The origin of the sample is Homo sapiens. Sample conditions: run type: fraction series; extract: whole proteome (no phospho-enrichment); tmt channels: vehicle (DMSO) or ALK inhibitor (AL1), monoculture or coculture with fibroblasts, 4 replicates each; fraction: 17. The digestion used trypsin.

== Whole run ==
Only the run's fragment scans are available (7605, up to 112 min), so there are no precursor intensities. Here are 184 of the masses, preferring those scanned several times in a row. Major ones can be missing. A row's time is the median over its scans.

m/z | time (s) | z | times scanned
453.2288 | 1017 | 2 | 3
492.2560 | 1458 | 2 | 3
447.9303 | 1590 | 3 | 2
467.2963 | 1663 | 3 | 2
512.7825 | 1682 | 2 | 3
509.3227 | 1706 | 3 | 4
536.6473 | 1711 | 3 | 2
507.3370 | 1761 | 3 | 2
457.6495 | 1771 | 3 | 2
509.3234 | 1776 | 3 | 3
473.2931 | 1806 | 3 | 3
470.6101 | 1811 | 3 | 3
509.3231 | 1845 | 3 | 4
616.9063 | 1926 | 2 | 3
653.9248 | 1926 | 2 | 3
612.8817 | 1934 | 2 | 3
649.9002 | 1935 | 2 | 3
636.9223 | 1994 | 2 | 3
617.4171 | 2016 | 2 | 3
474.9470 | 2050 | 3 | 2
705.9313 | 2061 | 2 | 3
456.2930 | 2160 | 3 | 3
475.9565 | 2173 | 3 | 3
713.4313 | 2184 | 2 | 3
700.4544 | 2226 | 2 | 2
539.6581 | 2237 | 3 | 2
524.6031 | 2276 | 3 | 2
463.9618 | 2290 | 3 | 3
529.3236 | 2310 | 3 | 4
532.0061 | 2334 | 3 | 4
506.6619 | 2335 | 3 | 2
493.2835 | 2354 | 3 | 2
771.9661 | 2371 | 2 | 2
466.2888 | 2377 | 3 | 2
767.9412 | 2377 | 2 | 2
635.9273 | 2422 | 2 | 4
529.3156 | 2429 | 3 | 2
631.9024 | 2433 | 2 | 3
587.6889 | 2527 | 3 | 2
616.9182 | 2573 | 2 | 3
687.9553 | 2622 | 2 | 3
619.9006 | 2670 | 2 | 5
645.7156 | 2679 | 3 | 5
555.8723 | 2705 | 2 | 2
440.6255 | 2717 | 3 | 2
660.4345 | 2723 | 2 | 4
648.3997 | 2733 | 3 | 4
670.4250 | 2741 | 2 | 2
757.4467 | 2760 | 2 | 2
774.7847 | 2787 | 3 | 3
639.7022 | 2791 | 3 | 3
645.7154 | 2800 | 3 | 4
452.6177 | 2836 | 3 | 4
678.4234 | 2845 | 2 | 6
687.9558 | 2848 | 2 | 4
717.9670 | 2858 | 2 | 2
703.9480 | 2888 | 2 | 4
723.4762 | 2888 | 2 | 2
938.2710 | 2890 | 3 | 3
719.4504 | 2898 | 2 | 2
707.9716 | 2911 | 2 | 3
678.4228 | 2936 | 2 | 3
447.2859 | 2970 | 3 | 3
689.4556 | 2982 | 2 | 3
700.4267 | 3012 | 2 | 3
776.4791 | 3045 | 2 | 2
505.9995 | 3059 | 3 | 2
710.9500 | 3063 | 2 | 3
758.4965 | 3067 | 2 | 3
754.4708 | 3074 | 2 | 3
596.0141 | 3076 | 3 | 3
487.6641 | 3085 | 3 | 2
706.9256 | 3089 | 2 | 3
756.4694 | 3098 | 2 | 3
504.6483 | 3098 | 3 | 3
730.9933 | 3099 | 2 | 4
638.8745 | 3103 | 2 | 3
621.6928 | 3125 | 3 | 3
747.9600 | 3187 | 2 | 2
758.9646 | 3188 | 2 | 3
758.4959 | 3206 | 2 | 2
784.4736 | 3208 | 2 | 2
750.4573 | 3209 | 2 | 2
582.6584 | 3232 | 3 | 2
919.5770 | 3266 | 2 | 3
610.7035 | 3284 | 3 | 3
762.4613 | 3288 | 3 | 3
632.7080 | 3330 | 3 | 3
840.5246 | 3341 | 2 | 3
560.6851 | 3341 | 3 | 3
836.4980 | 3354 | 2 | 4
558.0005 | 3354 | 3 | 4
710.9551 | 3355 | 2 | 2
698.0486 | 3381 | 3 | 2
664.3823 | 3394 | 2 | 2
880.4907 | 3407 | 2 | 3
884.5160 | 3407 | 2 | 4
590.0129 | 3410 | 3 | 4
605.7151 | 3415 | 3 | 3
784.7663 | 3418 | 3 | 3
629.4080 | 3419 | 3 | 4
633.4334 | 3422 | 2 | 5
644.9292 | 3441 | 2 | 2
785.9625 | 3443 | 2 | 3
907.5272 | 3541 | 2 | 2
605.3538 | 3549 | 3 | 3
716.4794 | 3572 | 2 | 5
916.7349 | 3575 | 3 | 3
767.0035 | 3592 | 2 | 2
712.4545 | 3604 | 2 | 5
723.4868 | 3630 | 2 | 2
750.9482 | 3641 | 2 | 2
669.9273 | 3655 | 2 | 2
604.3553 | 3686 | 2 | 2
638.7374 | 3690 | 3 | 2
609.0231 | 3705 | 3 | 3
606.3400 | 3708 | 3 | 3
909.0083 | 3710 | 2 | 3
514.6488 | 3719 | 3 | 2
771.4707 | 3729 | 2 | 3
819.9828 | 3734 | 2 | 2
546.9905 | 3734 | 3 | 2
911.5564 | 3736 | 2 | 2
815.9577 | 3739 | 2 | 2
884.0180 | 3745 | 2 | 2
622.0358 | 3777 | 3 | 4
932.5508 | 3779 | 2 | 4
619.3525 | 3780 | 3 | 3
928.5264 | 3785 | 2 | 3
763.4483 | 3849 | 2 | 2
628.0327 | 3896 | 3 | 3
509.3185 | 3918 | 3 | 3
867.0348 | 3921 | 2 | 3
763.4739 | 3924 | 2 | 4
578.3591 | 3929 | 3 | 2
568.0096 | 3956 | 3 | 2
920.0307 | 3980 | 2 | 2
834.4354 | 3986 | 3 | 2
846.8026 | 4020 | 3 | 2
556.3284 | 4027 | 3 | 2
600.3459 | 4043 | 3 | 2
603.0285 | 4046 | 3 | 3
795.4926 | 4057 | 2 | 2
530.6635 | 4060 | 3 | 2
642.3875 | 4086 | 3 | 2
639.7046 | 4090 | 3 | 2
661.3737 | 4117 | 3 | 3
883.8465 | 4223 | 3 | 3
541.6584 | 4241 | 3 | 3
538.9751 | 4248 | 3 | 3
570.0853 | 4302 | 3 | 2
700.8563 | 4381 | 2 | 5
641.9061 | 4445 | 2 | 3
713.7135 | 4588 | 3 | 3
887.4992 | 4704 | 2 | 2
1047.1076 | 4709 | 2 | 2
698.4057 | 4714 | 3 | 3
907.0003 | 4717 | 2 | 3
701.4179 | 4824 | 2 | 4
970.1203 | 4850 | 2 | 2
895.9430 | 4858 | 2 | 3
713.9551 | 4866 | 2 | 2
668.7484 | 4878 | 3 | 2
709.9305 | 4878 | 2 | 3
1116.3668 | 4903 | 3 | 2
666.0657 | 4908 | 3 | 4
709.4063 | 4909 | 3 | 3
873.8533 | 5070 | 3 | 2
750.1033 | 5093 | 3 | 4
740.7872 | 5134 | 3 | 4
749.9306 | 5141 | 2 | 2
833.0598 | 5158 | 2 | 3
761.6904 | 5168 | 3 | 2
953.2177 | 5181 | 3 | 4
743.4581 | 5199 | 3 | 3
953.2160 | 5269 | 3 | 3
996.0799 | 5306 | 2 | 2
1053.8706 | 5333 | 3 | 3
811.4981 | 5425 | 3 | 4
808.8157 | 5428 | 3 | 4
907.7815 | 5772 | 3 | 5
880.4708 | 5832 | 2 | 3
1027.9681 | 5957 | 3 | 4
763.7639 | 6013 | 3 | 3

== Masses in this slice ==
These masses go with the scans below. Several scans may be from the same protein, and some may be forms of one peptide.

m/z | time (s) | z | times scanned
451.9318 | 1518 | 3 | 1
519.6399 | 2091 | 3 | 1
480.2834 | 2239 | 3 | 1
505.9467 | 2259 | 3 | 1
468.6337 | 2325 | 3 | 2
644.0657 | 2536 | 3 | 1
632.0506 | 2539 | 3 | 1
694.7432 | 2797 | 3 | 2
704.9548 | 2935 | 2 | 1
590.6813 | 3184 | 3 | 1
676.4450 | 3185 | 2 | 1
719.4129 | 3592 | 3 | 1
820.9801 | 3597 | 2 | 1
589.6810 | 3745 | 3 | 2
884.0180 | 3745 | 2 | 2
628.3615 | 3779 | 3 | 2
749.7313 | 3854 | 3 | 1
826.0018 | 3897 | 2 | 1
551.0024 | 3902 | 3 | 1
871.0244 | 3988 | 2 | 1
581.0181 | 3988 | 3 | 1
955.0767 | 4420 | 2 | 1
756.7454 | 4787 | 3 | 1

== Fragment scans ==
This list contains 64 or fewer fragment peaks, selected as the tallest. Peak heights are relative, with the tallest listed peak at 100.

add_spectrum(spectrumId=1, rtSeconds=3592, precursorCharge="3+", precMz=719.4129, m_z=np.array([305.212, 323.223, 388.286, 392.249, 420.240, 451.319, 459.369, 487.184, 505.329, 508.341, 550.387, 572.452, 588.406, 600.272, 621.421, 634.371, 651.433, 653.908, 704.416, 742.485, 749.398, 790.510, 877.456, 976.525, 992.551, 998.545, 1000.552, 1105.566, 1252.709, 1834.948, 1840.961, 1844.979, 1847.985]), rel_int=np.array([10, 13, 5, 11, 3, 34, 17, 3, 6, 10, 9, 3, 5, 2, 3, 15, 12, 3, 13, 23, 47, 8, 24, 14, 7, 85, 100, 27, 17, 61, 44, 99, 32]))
Assignments: y1 +K[+304.2071] (451.319), y2 +V (550.387), y3 +T (651.433), y9^2 (704.416), b1 +[+304.2071]-S (392.249), b2 +L (505.329), b3 +E (634.371), b4 +D (749.398), b5 +Q (877.456), b6 +V (976.525), b7 +E (1105.566), y4-NH3 (790.510), whole tag (305.212)
Best candidate: [+304.2071]-SLEDQVEMLRTVK[+304.2071]
Estimated probability: 99%
Alternatives: none
Protein: Glucosidase 2 subunit beta (PRKCSH, P14314)

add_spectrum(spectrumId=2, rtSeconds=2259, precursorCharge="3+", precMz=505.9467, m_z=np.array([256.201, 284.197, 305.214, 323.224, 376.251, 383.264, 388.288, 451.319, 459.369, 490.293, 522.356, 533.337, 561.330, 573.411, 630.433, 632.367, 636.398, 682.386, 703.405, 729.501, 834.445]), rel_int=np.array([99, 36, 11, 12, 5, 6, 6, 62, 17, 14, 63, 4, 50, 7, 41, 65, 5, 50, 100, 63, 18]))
Assignments: y1 +K[+304.2071] (451.319), y2 +A (522.356), y3 +C[+57.0215] (682.386), b1 +[+304.2071]-A (376.251), b2 +N (490.293), b3 +A (561.330), b4 +A (632.367), b5 +A (703.405), b6 +M (834.445), a3 (533.337), whole tag (305.214)
Best candidate: [+304.2071]-ANAAAMC[+57.0215]AK[+304.2071]
Estimated probability: 99%
Alternatives: none
Protein: Protein SON (SON, P18583)

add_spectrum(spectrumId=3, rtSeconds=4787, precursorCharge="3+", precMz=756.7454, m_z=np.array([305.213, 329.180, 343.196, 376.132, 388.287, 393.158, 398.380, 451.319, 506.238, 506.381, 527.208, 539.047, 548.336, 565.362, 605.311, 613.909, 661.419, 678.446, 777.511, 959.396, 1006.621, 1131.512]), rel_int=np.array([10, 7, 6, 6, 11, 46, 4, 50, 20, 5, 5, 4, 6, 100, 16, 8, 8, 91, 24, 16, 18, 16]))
Assignments: y1 +K[+304.2071] (451.319), y2 +N (565.362), y3 +L (678.446), y4 +V (777.511), y6 +TQ (1006.621), b3 +NMF (393.158), b4 +L (506.238), b5 +V (605.311), y2-NH3 (548.336), y3-NH3 (661.419), b3-NH3 (376.132), b11-H2O (1131.512), int. TQV (329.180), int. ITQ (343.196), whole tag (305.213)
Best candidate: NMFLVGEGDSVITQVLNK[+304.2071]
Estimated probability: 90%
Alternatives: none
Protein: PC4 and SFRS1-interacting protein (PSIP1, O75475)

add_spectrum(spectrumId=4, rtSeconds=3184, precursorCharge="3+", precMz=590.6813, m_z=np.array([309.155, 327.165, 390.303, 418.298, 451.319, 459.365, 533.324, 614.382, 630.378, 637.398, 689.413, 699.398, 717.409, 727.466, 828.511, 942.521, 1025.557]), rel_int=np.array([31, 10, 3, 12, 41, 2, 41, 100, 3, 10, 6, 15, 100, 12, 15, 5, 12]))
Assignments: y1 +K[+304.2071] (451.319), y2 +Y (614.382), y3 +I (727.466), y4 +T (828.511), b1 +[+304.2071]-L (418.298), b2 +D (533.324), b3 +P (630.378), b4 +S (717.409), b6 +PQ (942.521), b4-H2O (699.398), b7-H2O (1025.557), a1 (390.303), a4 (689.413), int. PQT-H2O (309.155), int. PQT (327.165)
Best candidate: [+304.2071]-LDPSPQTIYK[+304.2071]
Estimated probability: 99%
Alternatives: none
Protein: Eukaryotic translation initiation factor 4 gamma 2 (EIF4G2, P78344)

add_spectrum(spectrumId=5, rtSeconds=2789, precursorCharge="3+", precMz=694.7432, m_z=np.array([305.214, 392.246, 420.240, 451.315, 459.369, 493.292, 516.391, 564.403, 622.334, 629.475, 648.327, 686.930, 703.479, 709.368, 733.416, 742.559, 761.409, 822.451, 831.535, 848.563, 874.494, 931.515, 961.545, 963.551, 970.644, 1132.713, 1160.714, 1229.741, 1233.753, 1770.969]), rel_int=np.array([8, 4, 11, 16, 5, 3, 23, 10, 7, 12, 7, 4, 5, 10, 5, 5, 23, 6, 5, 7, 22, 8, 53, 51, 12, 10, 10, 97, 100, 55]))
Assignments: y1 +K[+304.2071] (451.315), y2 +L (564.403), y4 +QR (848.563), y7 +ANV (1132.713), b1 +[+304.2071]-S (392.246), b2 +T (493.292), b3 +E (622.334), b4 +S (709.368), b5 +L (822.451), y3-NH3 (703.479), y4-NH3 (831.535), whole tag (305.214)
Best candidate: [+304.2071]-STESLQANVQRLK[+304.2071]
Estimated probability: 90%
Alternatives: none
Protein: Large ribosomal subunit protein eL13 (RPL13, P26373)

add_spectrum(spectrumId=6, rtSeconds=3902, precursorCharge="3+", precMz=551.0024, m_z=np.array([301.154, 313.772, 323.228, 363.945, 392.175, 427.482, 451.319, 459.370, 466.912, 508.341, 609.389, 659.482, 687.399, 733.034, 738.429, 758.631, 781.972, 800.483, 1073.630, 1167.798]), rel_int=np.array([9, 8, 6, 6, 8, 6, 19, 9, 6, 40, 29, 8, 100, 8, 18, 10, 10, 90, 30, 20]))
Assignments: y1 +K[+304.2071] (451.319), y2 +G (508.341), y3 +T (609.389), y4 +E (738.429), b4 (687.399), b5 +L (800.483)
Best candidate: [+304.2071]-GPLDLIETGK[+304.2071]
Estimated probability: 99%
Alternatives: none
Protein: Pleckstrin homology-like domain family B member 1 (PHLDB1, Q86UU1)

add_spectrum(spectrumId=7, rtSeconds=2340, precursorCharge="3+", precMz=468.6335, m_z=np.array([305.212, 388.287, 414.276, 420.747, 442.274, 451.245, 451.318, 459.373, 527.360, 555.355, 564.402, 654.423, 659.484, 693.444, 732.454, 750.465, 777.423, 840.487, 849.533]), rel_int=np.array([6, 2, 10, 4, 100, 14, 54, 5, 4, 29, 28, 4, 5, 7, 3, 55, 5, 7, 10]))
Assignments: y1 +K[+304.2071] (451.318), y2 +I (564.402), y3 +E (693.444), y4 +G (750.465), y5 +V (849.533), b1 +[+304.2071]-H (442.274), b2 +I (555.355), b3 +V (654.423), b5 +GE (840.487), b5^2 (420.747), y4-H2O (732.454), a1 (414.276), a2 (527.360), whole tag (305.212)
Best candidate: [+304.2071]-HIVGEIK[+304.2071]
Estimated probability: 99%
Alternatives: none
Protein: Protein mono-ADP-ribosyltransferase PARP4 (PARP4, Q9UKK3)

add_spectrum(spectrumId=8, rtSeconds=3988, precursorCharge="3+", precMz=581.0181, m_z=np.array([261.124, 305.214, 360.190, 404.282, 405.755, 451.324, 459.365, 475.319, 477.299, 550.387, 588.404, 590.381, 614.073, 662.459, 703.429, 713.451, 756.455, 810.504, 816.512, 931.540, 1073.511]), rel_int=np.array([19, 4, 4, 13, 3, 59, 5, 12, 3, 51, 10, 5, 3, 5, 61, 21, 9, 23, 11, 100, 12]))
Assignments: y1 +K[+304.2071] (451.324), y2 +V (550.387), y3 +Y (713.451), y4 +P (810.504), y4^2 (405.755), b1 +[+304.2071]-V (404.282), b2 +A (475.319), b3 +L (588.404), b4 +D (703.429), b5 +L (816.512), b6 +D (931.540), int. PY (261.124), int. PYV (360.190), whole tag (305.214)
Best candidate: [+304.2071]-VALDLDPYVK[+304.2071]
Estimated probability: 99%
Alternatives: none
Protein: SNARE-associated protein Snapin (SNAPIN, O95295)

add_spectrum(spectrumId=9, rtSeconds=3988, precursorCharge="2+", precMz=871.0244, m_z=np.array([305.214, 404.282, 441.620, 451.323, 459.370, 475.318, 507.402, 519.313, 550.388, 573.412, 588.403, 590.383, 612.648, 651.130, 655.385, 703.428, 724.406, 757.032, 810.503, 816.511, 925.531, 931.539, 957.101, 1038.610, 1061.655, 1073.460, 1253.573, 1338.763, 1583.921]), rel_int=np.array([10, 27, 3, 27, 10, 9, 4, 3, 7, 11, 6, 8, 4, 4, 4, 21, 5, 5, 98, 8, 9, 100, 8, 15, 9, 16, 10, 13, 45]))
Same neutral mass as scan 8, at another charge and at about the same time. Shared peaks include that scan's b2, b3, b4, b5, b6, y1, y2 and y4.
Assignments: y1 +K[+304.2071] (451.323), y2 +V (550.388), y4 +PY (810.503), y5 +D (925.531), y6 +L (1038.610), b1 +[+304.2071]-V (404.282), b2 +A (475.318), b3 +L (588.403), b4 +D (703.428), b5 +L (816.511), b6 +D (931.539), whole tag (305.214)
Best candidate: [+304.2071]-VALDLDPYVK[+304.2071]
Estimated probability: 99%
Alternatives: none
Protein: SNARE-associated protein Snapin (SNAPIN, O95295)

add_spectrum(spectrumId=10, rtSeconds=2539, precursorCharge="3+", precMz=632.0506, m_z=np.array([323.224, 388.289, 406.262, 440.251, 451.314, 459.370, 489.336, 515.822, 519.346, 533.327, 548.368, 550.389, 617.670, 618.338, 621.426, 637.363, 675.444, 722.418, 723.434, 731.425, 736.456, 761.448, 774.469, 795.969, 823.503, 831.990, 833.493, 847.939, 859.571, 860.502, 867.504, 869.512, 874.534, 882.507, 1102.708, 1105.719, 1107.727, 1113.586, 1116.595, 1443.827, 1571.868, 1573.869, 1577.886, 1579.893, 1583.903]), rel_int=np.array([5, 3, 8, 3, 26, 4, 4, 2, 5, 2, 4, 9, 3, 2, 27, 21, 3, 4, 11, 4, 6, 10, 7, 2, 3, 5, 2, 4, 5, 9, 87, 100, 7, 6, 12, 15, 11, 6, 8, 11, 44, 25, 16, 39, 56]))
Assignments: y2 +VK[+304.2071] (550.389), y3 +A (621.426), y4 +D (736.456), b1 +[+304.2071]-T (406.262), b2 +I (519.346), b4 +NQ (761.448), b5 +I (874.534), b6^2 +R (515.822), b8^2 +QD (637.363), b10 +AV (1443.827), b10^2 (722.418)
Best candidate: [+304.2071]-TINQIRQDAVK[+304.2071]
Estimated probability: 99%
Alternatives: none
Protein: Eukaryotic translation initiation factor 4 gamma 2 (EIF4G2, P78344)

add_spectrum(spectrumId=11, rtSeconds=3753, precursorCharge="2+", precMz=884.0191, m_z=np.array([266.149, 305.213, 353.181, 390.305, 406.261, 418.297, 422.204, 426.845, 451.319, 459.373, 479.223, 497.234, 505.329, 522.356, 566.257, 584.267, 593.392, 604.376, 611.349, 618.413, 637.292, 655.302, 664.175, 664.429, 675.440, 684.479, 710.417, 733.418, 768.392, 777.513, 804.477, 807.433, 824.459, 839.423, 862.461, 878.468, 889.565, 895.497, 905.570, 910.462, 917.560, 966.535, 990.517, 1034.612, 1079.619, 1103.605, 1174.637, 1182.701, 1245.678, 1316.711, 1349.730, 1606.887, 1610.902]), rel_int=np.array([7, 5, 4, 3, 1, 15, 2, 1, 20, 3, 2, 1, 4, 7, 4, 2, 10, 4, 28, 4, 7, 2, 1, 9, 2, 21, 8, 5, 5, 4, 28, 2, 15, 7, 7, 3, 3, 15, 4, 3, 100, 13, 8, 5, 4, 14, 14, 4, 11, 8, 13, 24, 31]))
Assignments: y1 +K[+304.2071] (451.319), y2 +A (522.356), y3 +A (593.392), y4 +A (664.429), y5 +L (777.513), y6 +Q (905.570), y7 +E (1034.612), y9 +WE (1349.730), b1 +[+304.2071]-L (418.297), b2 +W (604.376), b3 +E (733.418), b4 +E (862.461), b5 +Q (990.517), b6 +L (1103.605), b7 +A (1174.637), b8 +A (1245.678), b9 +A (1316.711), y2-NH3 (505.329), a1 (390.305), whole tag (305.213)
Best candidate: [+304.2071]-LWEEQLAAAK[+304.2071]
Estimated probability: 99%
Alternatives: none
Protein: Glucosidase 2 subunit beta (PRKCSH, P14314)

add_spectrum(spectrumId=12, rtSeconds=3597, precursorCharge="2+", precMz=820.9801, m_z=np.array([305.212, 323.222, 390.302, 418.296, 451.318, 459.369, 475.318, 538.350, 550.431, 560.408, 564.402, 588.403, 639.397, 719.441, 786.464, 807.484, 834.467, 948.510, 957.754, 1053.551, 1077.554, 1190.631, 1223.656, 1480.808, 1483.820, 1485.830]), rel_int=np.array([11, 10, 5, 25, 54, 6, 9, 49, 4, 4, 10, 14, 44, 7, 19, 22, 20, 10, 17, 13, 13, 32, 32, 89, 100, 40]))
Assignments: y1 +K[+304.2071] (451.318), y2 +I (564.402), y4 +NE (807.484), y6 +MD (1053.551), y8 +GL (1223.656), b1 +[+304.2071]-L (418.296), b2 +G (475.318), b3 +L (588.403), b4 +M (719.441), b5 +D (834.467), b6 +N (948.510), b7 +E (1077.554), b8 +I (1190.631), a1 (390.302), a3 (560.408), whole tag (305.212)
Best candidate: [+304.2071]-LGLMDNEIK[+304.2071]
Estimated probability: 99%
Alternatives: none
Protein: Tumor necrosis factor receptor superfamily member 10B (TNFRSF10B, O14763)

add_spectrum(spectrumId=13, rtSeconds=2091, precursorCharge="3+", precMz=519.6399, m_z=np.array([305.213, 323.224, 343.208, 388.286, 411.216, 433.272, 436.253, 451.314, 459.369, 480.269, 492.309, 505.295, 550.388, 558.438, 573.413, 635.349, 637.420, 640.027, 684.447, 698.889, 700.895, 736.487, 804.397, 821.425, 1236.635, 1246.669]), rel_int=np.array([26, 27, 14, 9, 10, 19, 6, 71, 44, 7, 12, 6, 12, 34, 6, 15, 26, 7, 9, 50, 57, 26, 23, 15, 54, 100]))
Assignments: y1 +K[+304.2071] (451.314), y2 +V (550.388), y3 +S (637.420), y4 +V (736.487), b1 +[+304.2071]-M (436.253), b4 +RND (821.425), b4^2 (411.216), b4-NH3 (804.397), whole tag (305.213)
Best candidate: [+304.2071]-MRNDVSVK[+304.2071]
Estimated probability: 99%
Alternatives: none
Protein: Arfaptin-1 (ARFIP1, P53367)

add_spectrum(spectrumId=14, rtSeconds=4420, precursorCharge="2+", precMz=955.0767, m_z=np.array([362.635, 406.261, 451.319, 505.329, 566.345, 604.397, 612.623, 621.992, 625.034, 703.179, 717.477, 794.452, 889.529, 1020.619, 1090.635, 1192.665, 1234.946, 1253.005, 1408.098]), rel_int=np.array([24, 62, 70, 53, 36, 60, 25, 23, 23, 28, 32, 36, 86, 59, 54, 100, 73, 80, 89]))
Assignments: y1 +K[+304.2071] (451.319), y2 +D (566.345), y4 +ID (794.452), y6 +LL (1020.619), y8 +GD (1192.665), b1 +[+304.2071]-T (406.261), b2 +V (505.329), b3 +V (604.397), b4 +L (717.477), b6 +GD (889.529)
Best candidate: [+304.2071]-TVVLGDLLIDDK[+304.2071]
Estimated probability: 99%
Alternatives: none
Protein: 5'(3')-deoxyribonucleotidase, cytosolic type (NT5C, Q8TCD5)

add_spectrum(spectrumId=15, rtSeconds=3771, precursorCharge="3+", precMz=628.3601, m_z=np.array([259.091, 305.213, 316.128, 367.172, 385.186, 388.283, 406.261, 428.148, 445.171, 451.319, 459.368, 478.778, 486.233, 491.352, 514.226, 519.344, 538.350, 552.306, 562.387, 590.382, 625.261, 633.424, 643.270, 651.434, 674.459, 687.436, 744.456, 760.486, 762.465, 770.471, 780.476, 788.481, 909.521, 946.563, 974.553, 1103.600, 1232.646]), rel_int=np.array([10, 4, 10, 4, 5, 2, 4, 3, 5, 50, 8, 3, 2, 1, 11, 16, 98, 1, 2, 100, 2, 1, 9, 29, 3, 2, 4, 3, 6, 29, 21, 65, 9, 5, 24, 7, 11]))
Assignments: y1 +K[+304.2071] (451.319), y2 +S (538.350), y3 +L (651.434), y4 +E (780.476), y5 +E (909.521), b1 +[+304.2071]-T (406.261), b2 +L (519.344), b3 +A (590.382), b4 +P (687.436), b5 +T (788.481), b6 +W (974.553), b7 +E (1103.600), b8 +E (1232.646), y3-H2O (633.424), y4-H2O (762.465), b5-H2O (770.471), a2 (491.352), a3 (562.387), a5 (760.486), a6 (946.563), int. EE (259.091), int. WE (316.128), int. PTW (385.186), int. WEE (445.171), int. PTWE (514.226), int. PTWEE (643.270), whole tag (305.213)
Best candidate: [+304.2071]-TLAPTWEELSK[+304.2071]
Estimated probability: 90%
Alternatives: none
Protein: Thioredoxin domain-containing protein 5 (TXNDC5, Q8NBS9)

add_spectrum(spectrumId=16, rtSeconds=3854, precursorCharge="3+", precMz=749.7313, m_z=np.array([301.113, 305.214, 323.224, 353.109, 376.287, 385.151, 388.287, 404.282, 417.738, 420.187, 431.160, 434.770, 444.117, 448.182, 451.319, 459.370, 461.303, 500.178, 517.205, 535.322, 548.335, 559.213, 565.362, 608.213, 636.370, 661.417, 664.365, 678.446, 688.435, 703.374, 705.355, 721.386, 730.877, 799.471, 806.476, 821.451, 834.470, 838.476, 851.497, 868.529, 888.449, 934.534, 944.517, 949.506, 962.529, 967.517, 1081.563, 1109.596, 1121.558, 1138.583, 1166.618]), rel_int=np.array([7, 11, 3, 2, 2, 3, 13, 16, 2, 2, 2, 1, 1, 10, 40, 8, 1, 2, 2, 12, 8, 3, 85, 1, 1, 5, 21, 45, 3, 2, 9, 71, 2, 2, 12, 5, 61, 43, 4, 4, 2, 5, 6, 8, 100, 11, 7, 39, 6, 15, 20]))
Assignments: y1 +K[+304.2071] (451.319), y2 +N (565.362), y3 +L (678.446), y4 +C[+57.0215] (838.476), y5 +E (967.517), y6 +N (1081.563), y7 +G (1138.583), b1 +[+304.2071]-V (404.282), b2 +M (535.322), b3 +E (664.365), b4 +G (721.386), b5 +L (834.470), b6 +Q (962.529), b7 +F (1109.596), b8 +G (1166.618), y2-NH3 (548.335), y3-NH3 (661.417), y4-NH3 (821.451), y5-H2O (949.506), y7-NH3 (1121.558), b4-H2O (703.374), b6-H2O (944.517), a1 (376.287), a3 (636.370), a5 (806.476), a6 (934.534), int. GNE (301.113), int. FGNE (448.182), int. NEC[+57.0215]L (517.205), whole tag (305.214)
Best candidate: [+304.2071]-VMEGLQFGNEC[+57.0215]LNK[+304.2071]
Estimated probability: 99%
Alternatives: none
Protein: Charged multivesicular body protein 6 (CHMP6, Q96FZ7)

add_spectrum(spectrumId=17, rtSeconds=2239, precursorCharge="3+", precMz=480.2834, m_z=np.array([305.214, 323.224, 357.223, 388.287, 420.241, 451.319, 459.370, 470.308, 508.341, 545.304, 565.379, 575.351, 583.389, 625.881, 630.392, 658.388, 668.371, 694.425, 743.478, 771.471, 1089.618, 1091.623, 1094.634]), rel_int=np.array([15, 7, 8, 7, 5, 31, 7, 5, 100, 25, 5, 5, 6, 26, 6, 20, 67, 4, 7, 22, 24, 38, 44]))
Assignments: y1 +K[+304.2071] (451.319), y2 +G (508.341), y3 +C[+57.0215] (668.371), y8^2 (625.881), b5 (545.304), b6 +L (658.388), b7 +L (771.471), a6 (630.392), a7 (743.478), int. TVR (357.223), int. TVRL (470.308), whole tag (305.214)
Best candidate: STTVRLLC[+57.0215]GK[+304.2071]
Estimated probability: 99%
Alternatives: none
Protein: Glucosidase 2 subunit beta (PRKCSH, P14314)

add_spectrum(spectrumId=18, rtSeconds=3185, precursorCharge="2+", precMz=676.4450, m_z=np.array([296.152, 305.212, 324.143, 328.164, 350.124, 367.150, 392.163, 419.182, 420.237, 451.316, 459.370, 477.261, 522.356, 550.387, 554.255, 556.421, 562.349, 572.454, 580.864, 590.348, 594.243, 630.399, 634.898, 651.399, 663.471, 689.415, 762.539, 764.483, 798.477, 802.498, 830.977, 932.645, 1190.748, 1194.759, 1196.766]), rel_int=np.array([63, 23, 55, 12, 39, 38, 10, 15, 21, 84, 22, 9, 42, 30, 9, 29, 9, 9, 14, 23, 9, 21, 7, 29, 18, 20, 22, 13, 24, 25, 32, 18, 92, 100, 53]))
Assignments: y1 +K[+304.2071] (451.316), y2 +V (550.387), y3 +I (663.471), y4 +V (762.539), y6 +GI (932.645), b1 +[+304.2071]-D (420.237), b2 +G (477.261), b3 +I (590.348), b4 +V (689.415), b5 +I (802.498), a3 (562.349), whole tag (305.212)
Best candidate: [+304.2071]-DGIVIVK[+304.2071]
Estimated probability: 99%
Alternatives: none
Protein: Zinc finger protein with KRAB and SCAN domains 1 (ZKSCAN1, P17029)

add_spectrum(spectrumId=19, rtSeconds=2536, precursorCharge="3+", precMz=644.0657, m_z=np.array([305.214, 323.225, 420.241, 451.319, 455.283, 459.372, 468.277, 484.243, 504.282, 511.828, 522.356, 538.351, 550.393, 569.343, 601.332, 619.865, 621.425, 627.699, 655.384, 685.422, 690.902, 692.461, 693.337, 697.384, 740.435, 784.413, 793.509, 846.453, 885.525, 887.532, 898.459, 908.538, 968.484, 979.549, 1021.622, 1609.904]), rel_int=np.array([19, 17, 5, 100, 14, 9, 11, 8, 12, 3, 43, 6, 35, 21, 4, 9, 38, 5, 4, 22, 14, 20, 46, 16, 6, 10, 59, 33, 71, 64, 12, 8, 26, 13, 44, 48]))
Assignments: y1 +K[+304.2071] (451.319), y2 +V (550.393), y3 +A (621.425), y4 +A (692.461), y5 +T (793.509), y6 +D (908.538), y7 +L (1021.622), b3^2 +[+304.2071]-K[+304.2071]GD (455.283), b4^2 +L (511.828), b5^2 +D (569.343), b6^2 +T (619.865), b7^2 +A (655.384), b8^2 +A (690.902), b9^2 +V (740.435), whole tag (305.214)
Best candidate: [+304.2071]-K[+304.2071]GDLDTAAVK[+304.2071]
Estimated probability: 99%
Alternatives: none
Protein: DNA topoisomerase 2-beta (TOP2B, Q02880)

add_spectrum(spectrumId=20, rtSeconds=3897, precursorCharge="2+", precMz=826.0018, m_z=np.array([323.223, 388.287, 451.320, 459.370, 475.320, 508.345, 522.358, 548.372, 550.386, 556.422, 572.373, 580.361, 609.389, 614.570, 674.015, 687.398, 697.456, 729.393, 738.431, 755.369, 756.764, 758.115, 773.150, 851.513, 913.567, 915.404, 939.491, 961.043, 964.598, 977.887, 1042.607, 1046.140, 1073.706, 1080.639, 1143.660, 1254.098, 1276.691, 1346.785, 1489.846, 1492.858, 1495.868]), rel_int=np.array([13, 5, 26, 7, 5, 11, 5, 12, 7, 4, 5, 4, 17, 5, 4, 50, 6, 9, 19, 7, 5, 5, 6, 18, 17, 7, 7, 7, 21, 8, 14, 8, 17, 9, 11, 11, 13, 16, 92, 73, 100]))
Same neutral mass as scan 6, in a different charge state and at about the same time. Recurring here: that scan's b4, y1, y2, y3 and y4.
Assignments: y1 +K[+304.2071] (451.320), y2 +G (508.345), y3 +T (609.389), y4 +E (738.431), y5 +I (851.513), y6 +L (964.598), b3 +[+304.2071]-GPL (572.373), b4 +D (687.398), b6 +LI (913.567), b7 +E (1042.607), b8 +T (1143.660)
Best candidate: [+304.2071]-GPLDLIETGK[+304.2071]
Estimated probability: 99%
Alternatives: none
Protein: Pleckstrin homology-like domain family B member 1 (PHLDB1, Q86UU1)

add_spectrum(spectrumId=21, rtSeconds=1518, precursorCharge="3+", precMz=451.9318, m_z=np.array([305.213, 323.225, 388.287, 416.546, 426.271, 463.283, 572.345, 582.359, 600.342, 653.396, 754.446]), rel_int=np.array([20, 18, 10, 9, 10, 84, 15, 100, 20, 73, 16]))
Assignments: y2 +MK[+304.2071] (582.359), y3 +A (653.396), y4 +T (754.446), b2 +[+304.2071]-GT (463.283), b3 +H (600.342), a3 (572.345), whole tag (305.213)
Best candidate: [+304.2071]-GTHTAMK[+304.2071]
Estimated probability: 99%
Alternatives: none
Protein: Electron transfer flavoprotein-ubiquinone oxidoreductase, mitochondrial (ETFDH, Q16134)

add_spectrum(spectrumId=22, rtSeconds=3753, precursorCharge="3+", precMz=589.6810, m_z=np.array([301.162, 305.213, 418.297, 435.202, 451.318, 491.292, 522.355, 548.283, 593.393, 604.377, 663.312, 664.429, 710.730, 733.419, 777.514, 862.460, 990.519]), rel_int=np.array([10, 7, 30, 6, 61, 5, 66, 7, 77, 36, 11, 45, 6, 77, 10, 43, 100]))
Same neutral mass as scan 11, at another charge and at about the same time. The peaks in common include that scan's b3, b4, b5, y1, y2, y3, y4 and y5.
Assignments: y1 +K[+304.2071] (451.318), y2 +A (522.355), y3 +A (593.393), y4 +A (664.429), y5 +L (777.514), b1 +[+304.2071]-L (418.297), b2 +W (604.377), b3 +E (733.419), b4 +E (862.460), b5 +Q (990.519), whole tag (305.213)
Best candidate: [+304.2071]-LWEEQLAAAK[+304.2071]
Estimated probability: 99%
Alternatives: none
Protein: Glucosidase 2 subunit beta (PRKCSH, P14314)

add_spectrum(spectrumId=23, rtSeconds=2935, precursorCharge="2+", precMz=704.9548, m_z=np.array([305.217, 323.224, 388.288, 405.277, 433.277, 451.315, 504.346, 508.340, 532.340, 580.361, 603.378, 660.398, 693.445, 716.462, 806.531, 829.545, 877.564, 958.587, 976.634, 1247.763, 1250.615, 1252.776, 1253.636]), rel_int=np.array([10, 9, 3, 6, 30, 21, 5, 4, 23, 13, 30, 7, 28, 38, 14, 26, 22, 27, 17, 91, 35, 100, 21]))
Assignments: y1 +K[+304.2071] (451.315), y2 +E (580.361), y3 +I (693.445), y4 +I (806.531), y5 +A (877.564), y6 +V (976.634), b2 +[+304.2071]-QV (532.340), b3 +A (603.378), b4 +I (716.462), b5 +I (829.545), b6 +E (958.587), a1 (405.277), a2 (504.346)
Best candidate: [+304.2071]-QVAIIEK[+304.2071]
Estimated probability: 99%
Alternatives: none
Protein: Serine/threonine-protein kinase TAO3 (TAOK3, Q9H2K8)

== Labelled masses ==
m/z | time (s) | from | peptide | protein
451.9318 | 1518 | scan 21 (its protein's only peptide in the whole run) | [+304.2071]-GTHTAMK[+304.2071] | ETFDH (rests on one peptide)
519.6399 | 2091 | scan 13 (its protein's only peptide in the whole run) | [+304.2071]-MRNDVSVK[+304.2071] | ARFIP1 (rests on one peptide)
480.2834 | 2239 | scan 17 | STTVRLLC[+57.0215]GK[+304.2071] | PRKCSH
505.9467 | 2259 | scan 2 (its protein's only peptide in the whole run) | [+304.2071]-ANAAAMC[+57.0215]AK[+304.2071] | SON (rests on one peptide)
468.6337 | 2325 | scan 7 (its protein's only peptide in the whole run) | [+304.2071]-HIVGEIK[+304.2071] | PARP4 (rests on one peptide)
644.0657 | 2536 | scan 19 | [+304.2071]-K[+304.2071]GDLDTAAVK[+304.2071] | TOP2B
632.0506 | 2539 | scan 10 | [+304.2071]-TINQIRQDAVK[+304.2071] | EIF4G2
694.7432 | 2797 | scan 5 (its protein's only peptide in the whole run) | [+304.2071]-STESLQANVQRLK[+304.2071] | RPL13 (rests on one peptide)
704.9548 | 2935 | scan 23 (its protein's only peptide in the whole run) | [+304.2071]-QVAIIEK[+304.2071] | TAOK3 (rests on one peptide)
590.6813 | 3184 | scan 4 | [+304.2071]-LDPSPQTIYK[+304.2071] | EIF4G2
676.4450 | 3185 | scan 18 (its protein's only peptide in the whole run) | [+304.2071]-DGIVIVK[+304.2071] | ZKSCAN1 (rests on one peptide)
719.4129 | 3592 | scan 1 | [+304.2071]-SLEDQVEMLRTVK[+304.2071] | PRKCSH
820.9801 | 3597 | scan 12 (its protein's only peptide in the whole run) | [+304.2071]-LGLMDNEIK[+304.2071] | TNFRSF10B (rests on one peptide)
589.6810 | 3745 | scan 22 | [+304.2071]-LWEEQLAAAK[+304.2071] | PRKCSH
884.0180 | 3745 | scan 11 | [+304.2071]-LWEEQLAAAK[+304.2071] | PRKCSH
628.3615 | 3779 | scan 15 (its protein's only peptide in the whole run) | [+304.2071]-TLAPTWEELSK[+304.2071] | TXNDC5 (rests on one peptide)
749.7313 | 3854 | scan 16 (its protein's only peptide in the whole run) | [+304.2071]-VMEGLQFGNEC[+57.0215]LNK[+304.2071] | CHMP6 (rests on one peptide)
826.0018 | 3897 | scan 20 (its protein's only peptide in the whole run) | [+304.2071]-GPLDLIETGK[+304.2071] | PHLDB1 (rests on one peptide)
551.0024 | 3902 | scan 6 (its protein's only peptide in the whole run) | [+304.2071]-GPLDLIETGK[+304.2071] | PHLDB1 (rests on one peptide)
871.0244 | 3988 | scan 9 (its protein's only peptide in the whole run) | [+304.2071]-VALDLDPYVK[+304.2071] | SNAPIN (rests on one peptide)
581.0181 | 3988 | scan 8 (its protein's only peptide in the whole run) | [+304.2071]-VALDLDPYVK[+304.2071] | SNAPIN (rests on one peptide)
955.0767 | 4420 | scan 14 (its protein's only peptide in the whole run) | [+304.2071]-TVVLGDLLIDDK[+304.2071] | NT5C (rests on one peptide)
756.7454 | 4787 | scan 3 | NMFLVGEGDSVITQVLNK[+304.2071] | PSIP1

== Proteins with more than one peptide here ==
- Scans 1, 11, 17 and 22: 3 peptides of Glucosidase 2 subunit beta (PRKCSH, P14314). These scans cover residues 168-180, 197-206 and 478-487 of its 528 residues.
- Scans 4 and 10: 2 peptides of Eukaryotic translation initiation factor 4 gamma 2 (EIF4G2, P78344). These scans cover residues 322-332 and 743-752 of its 907 residues.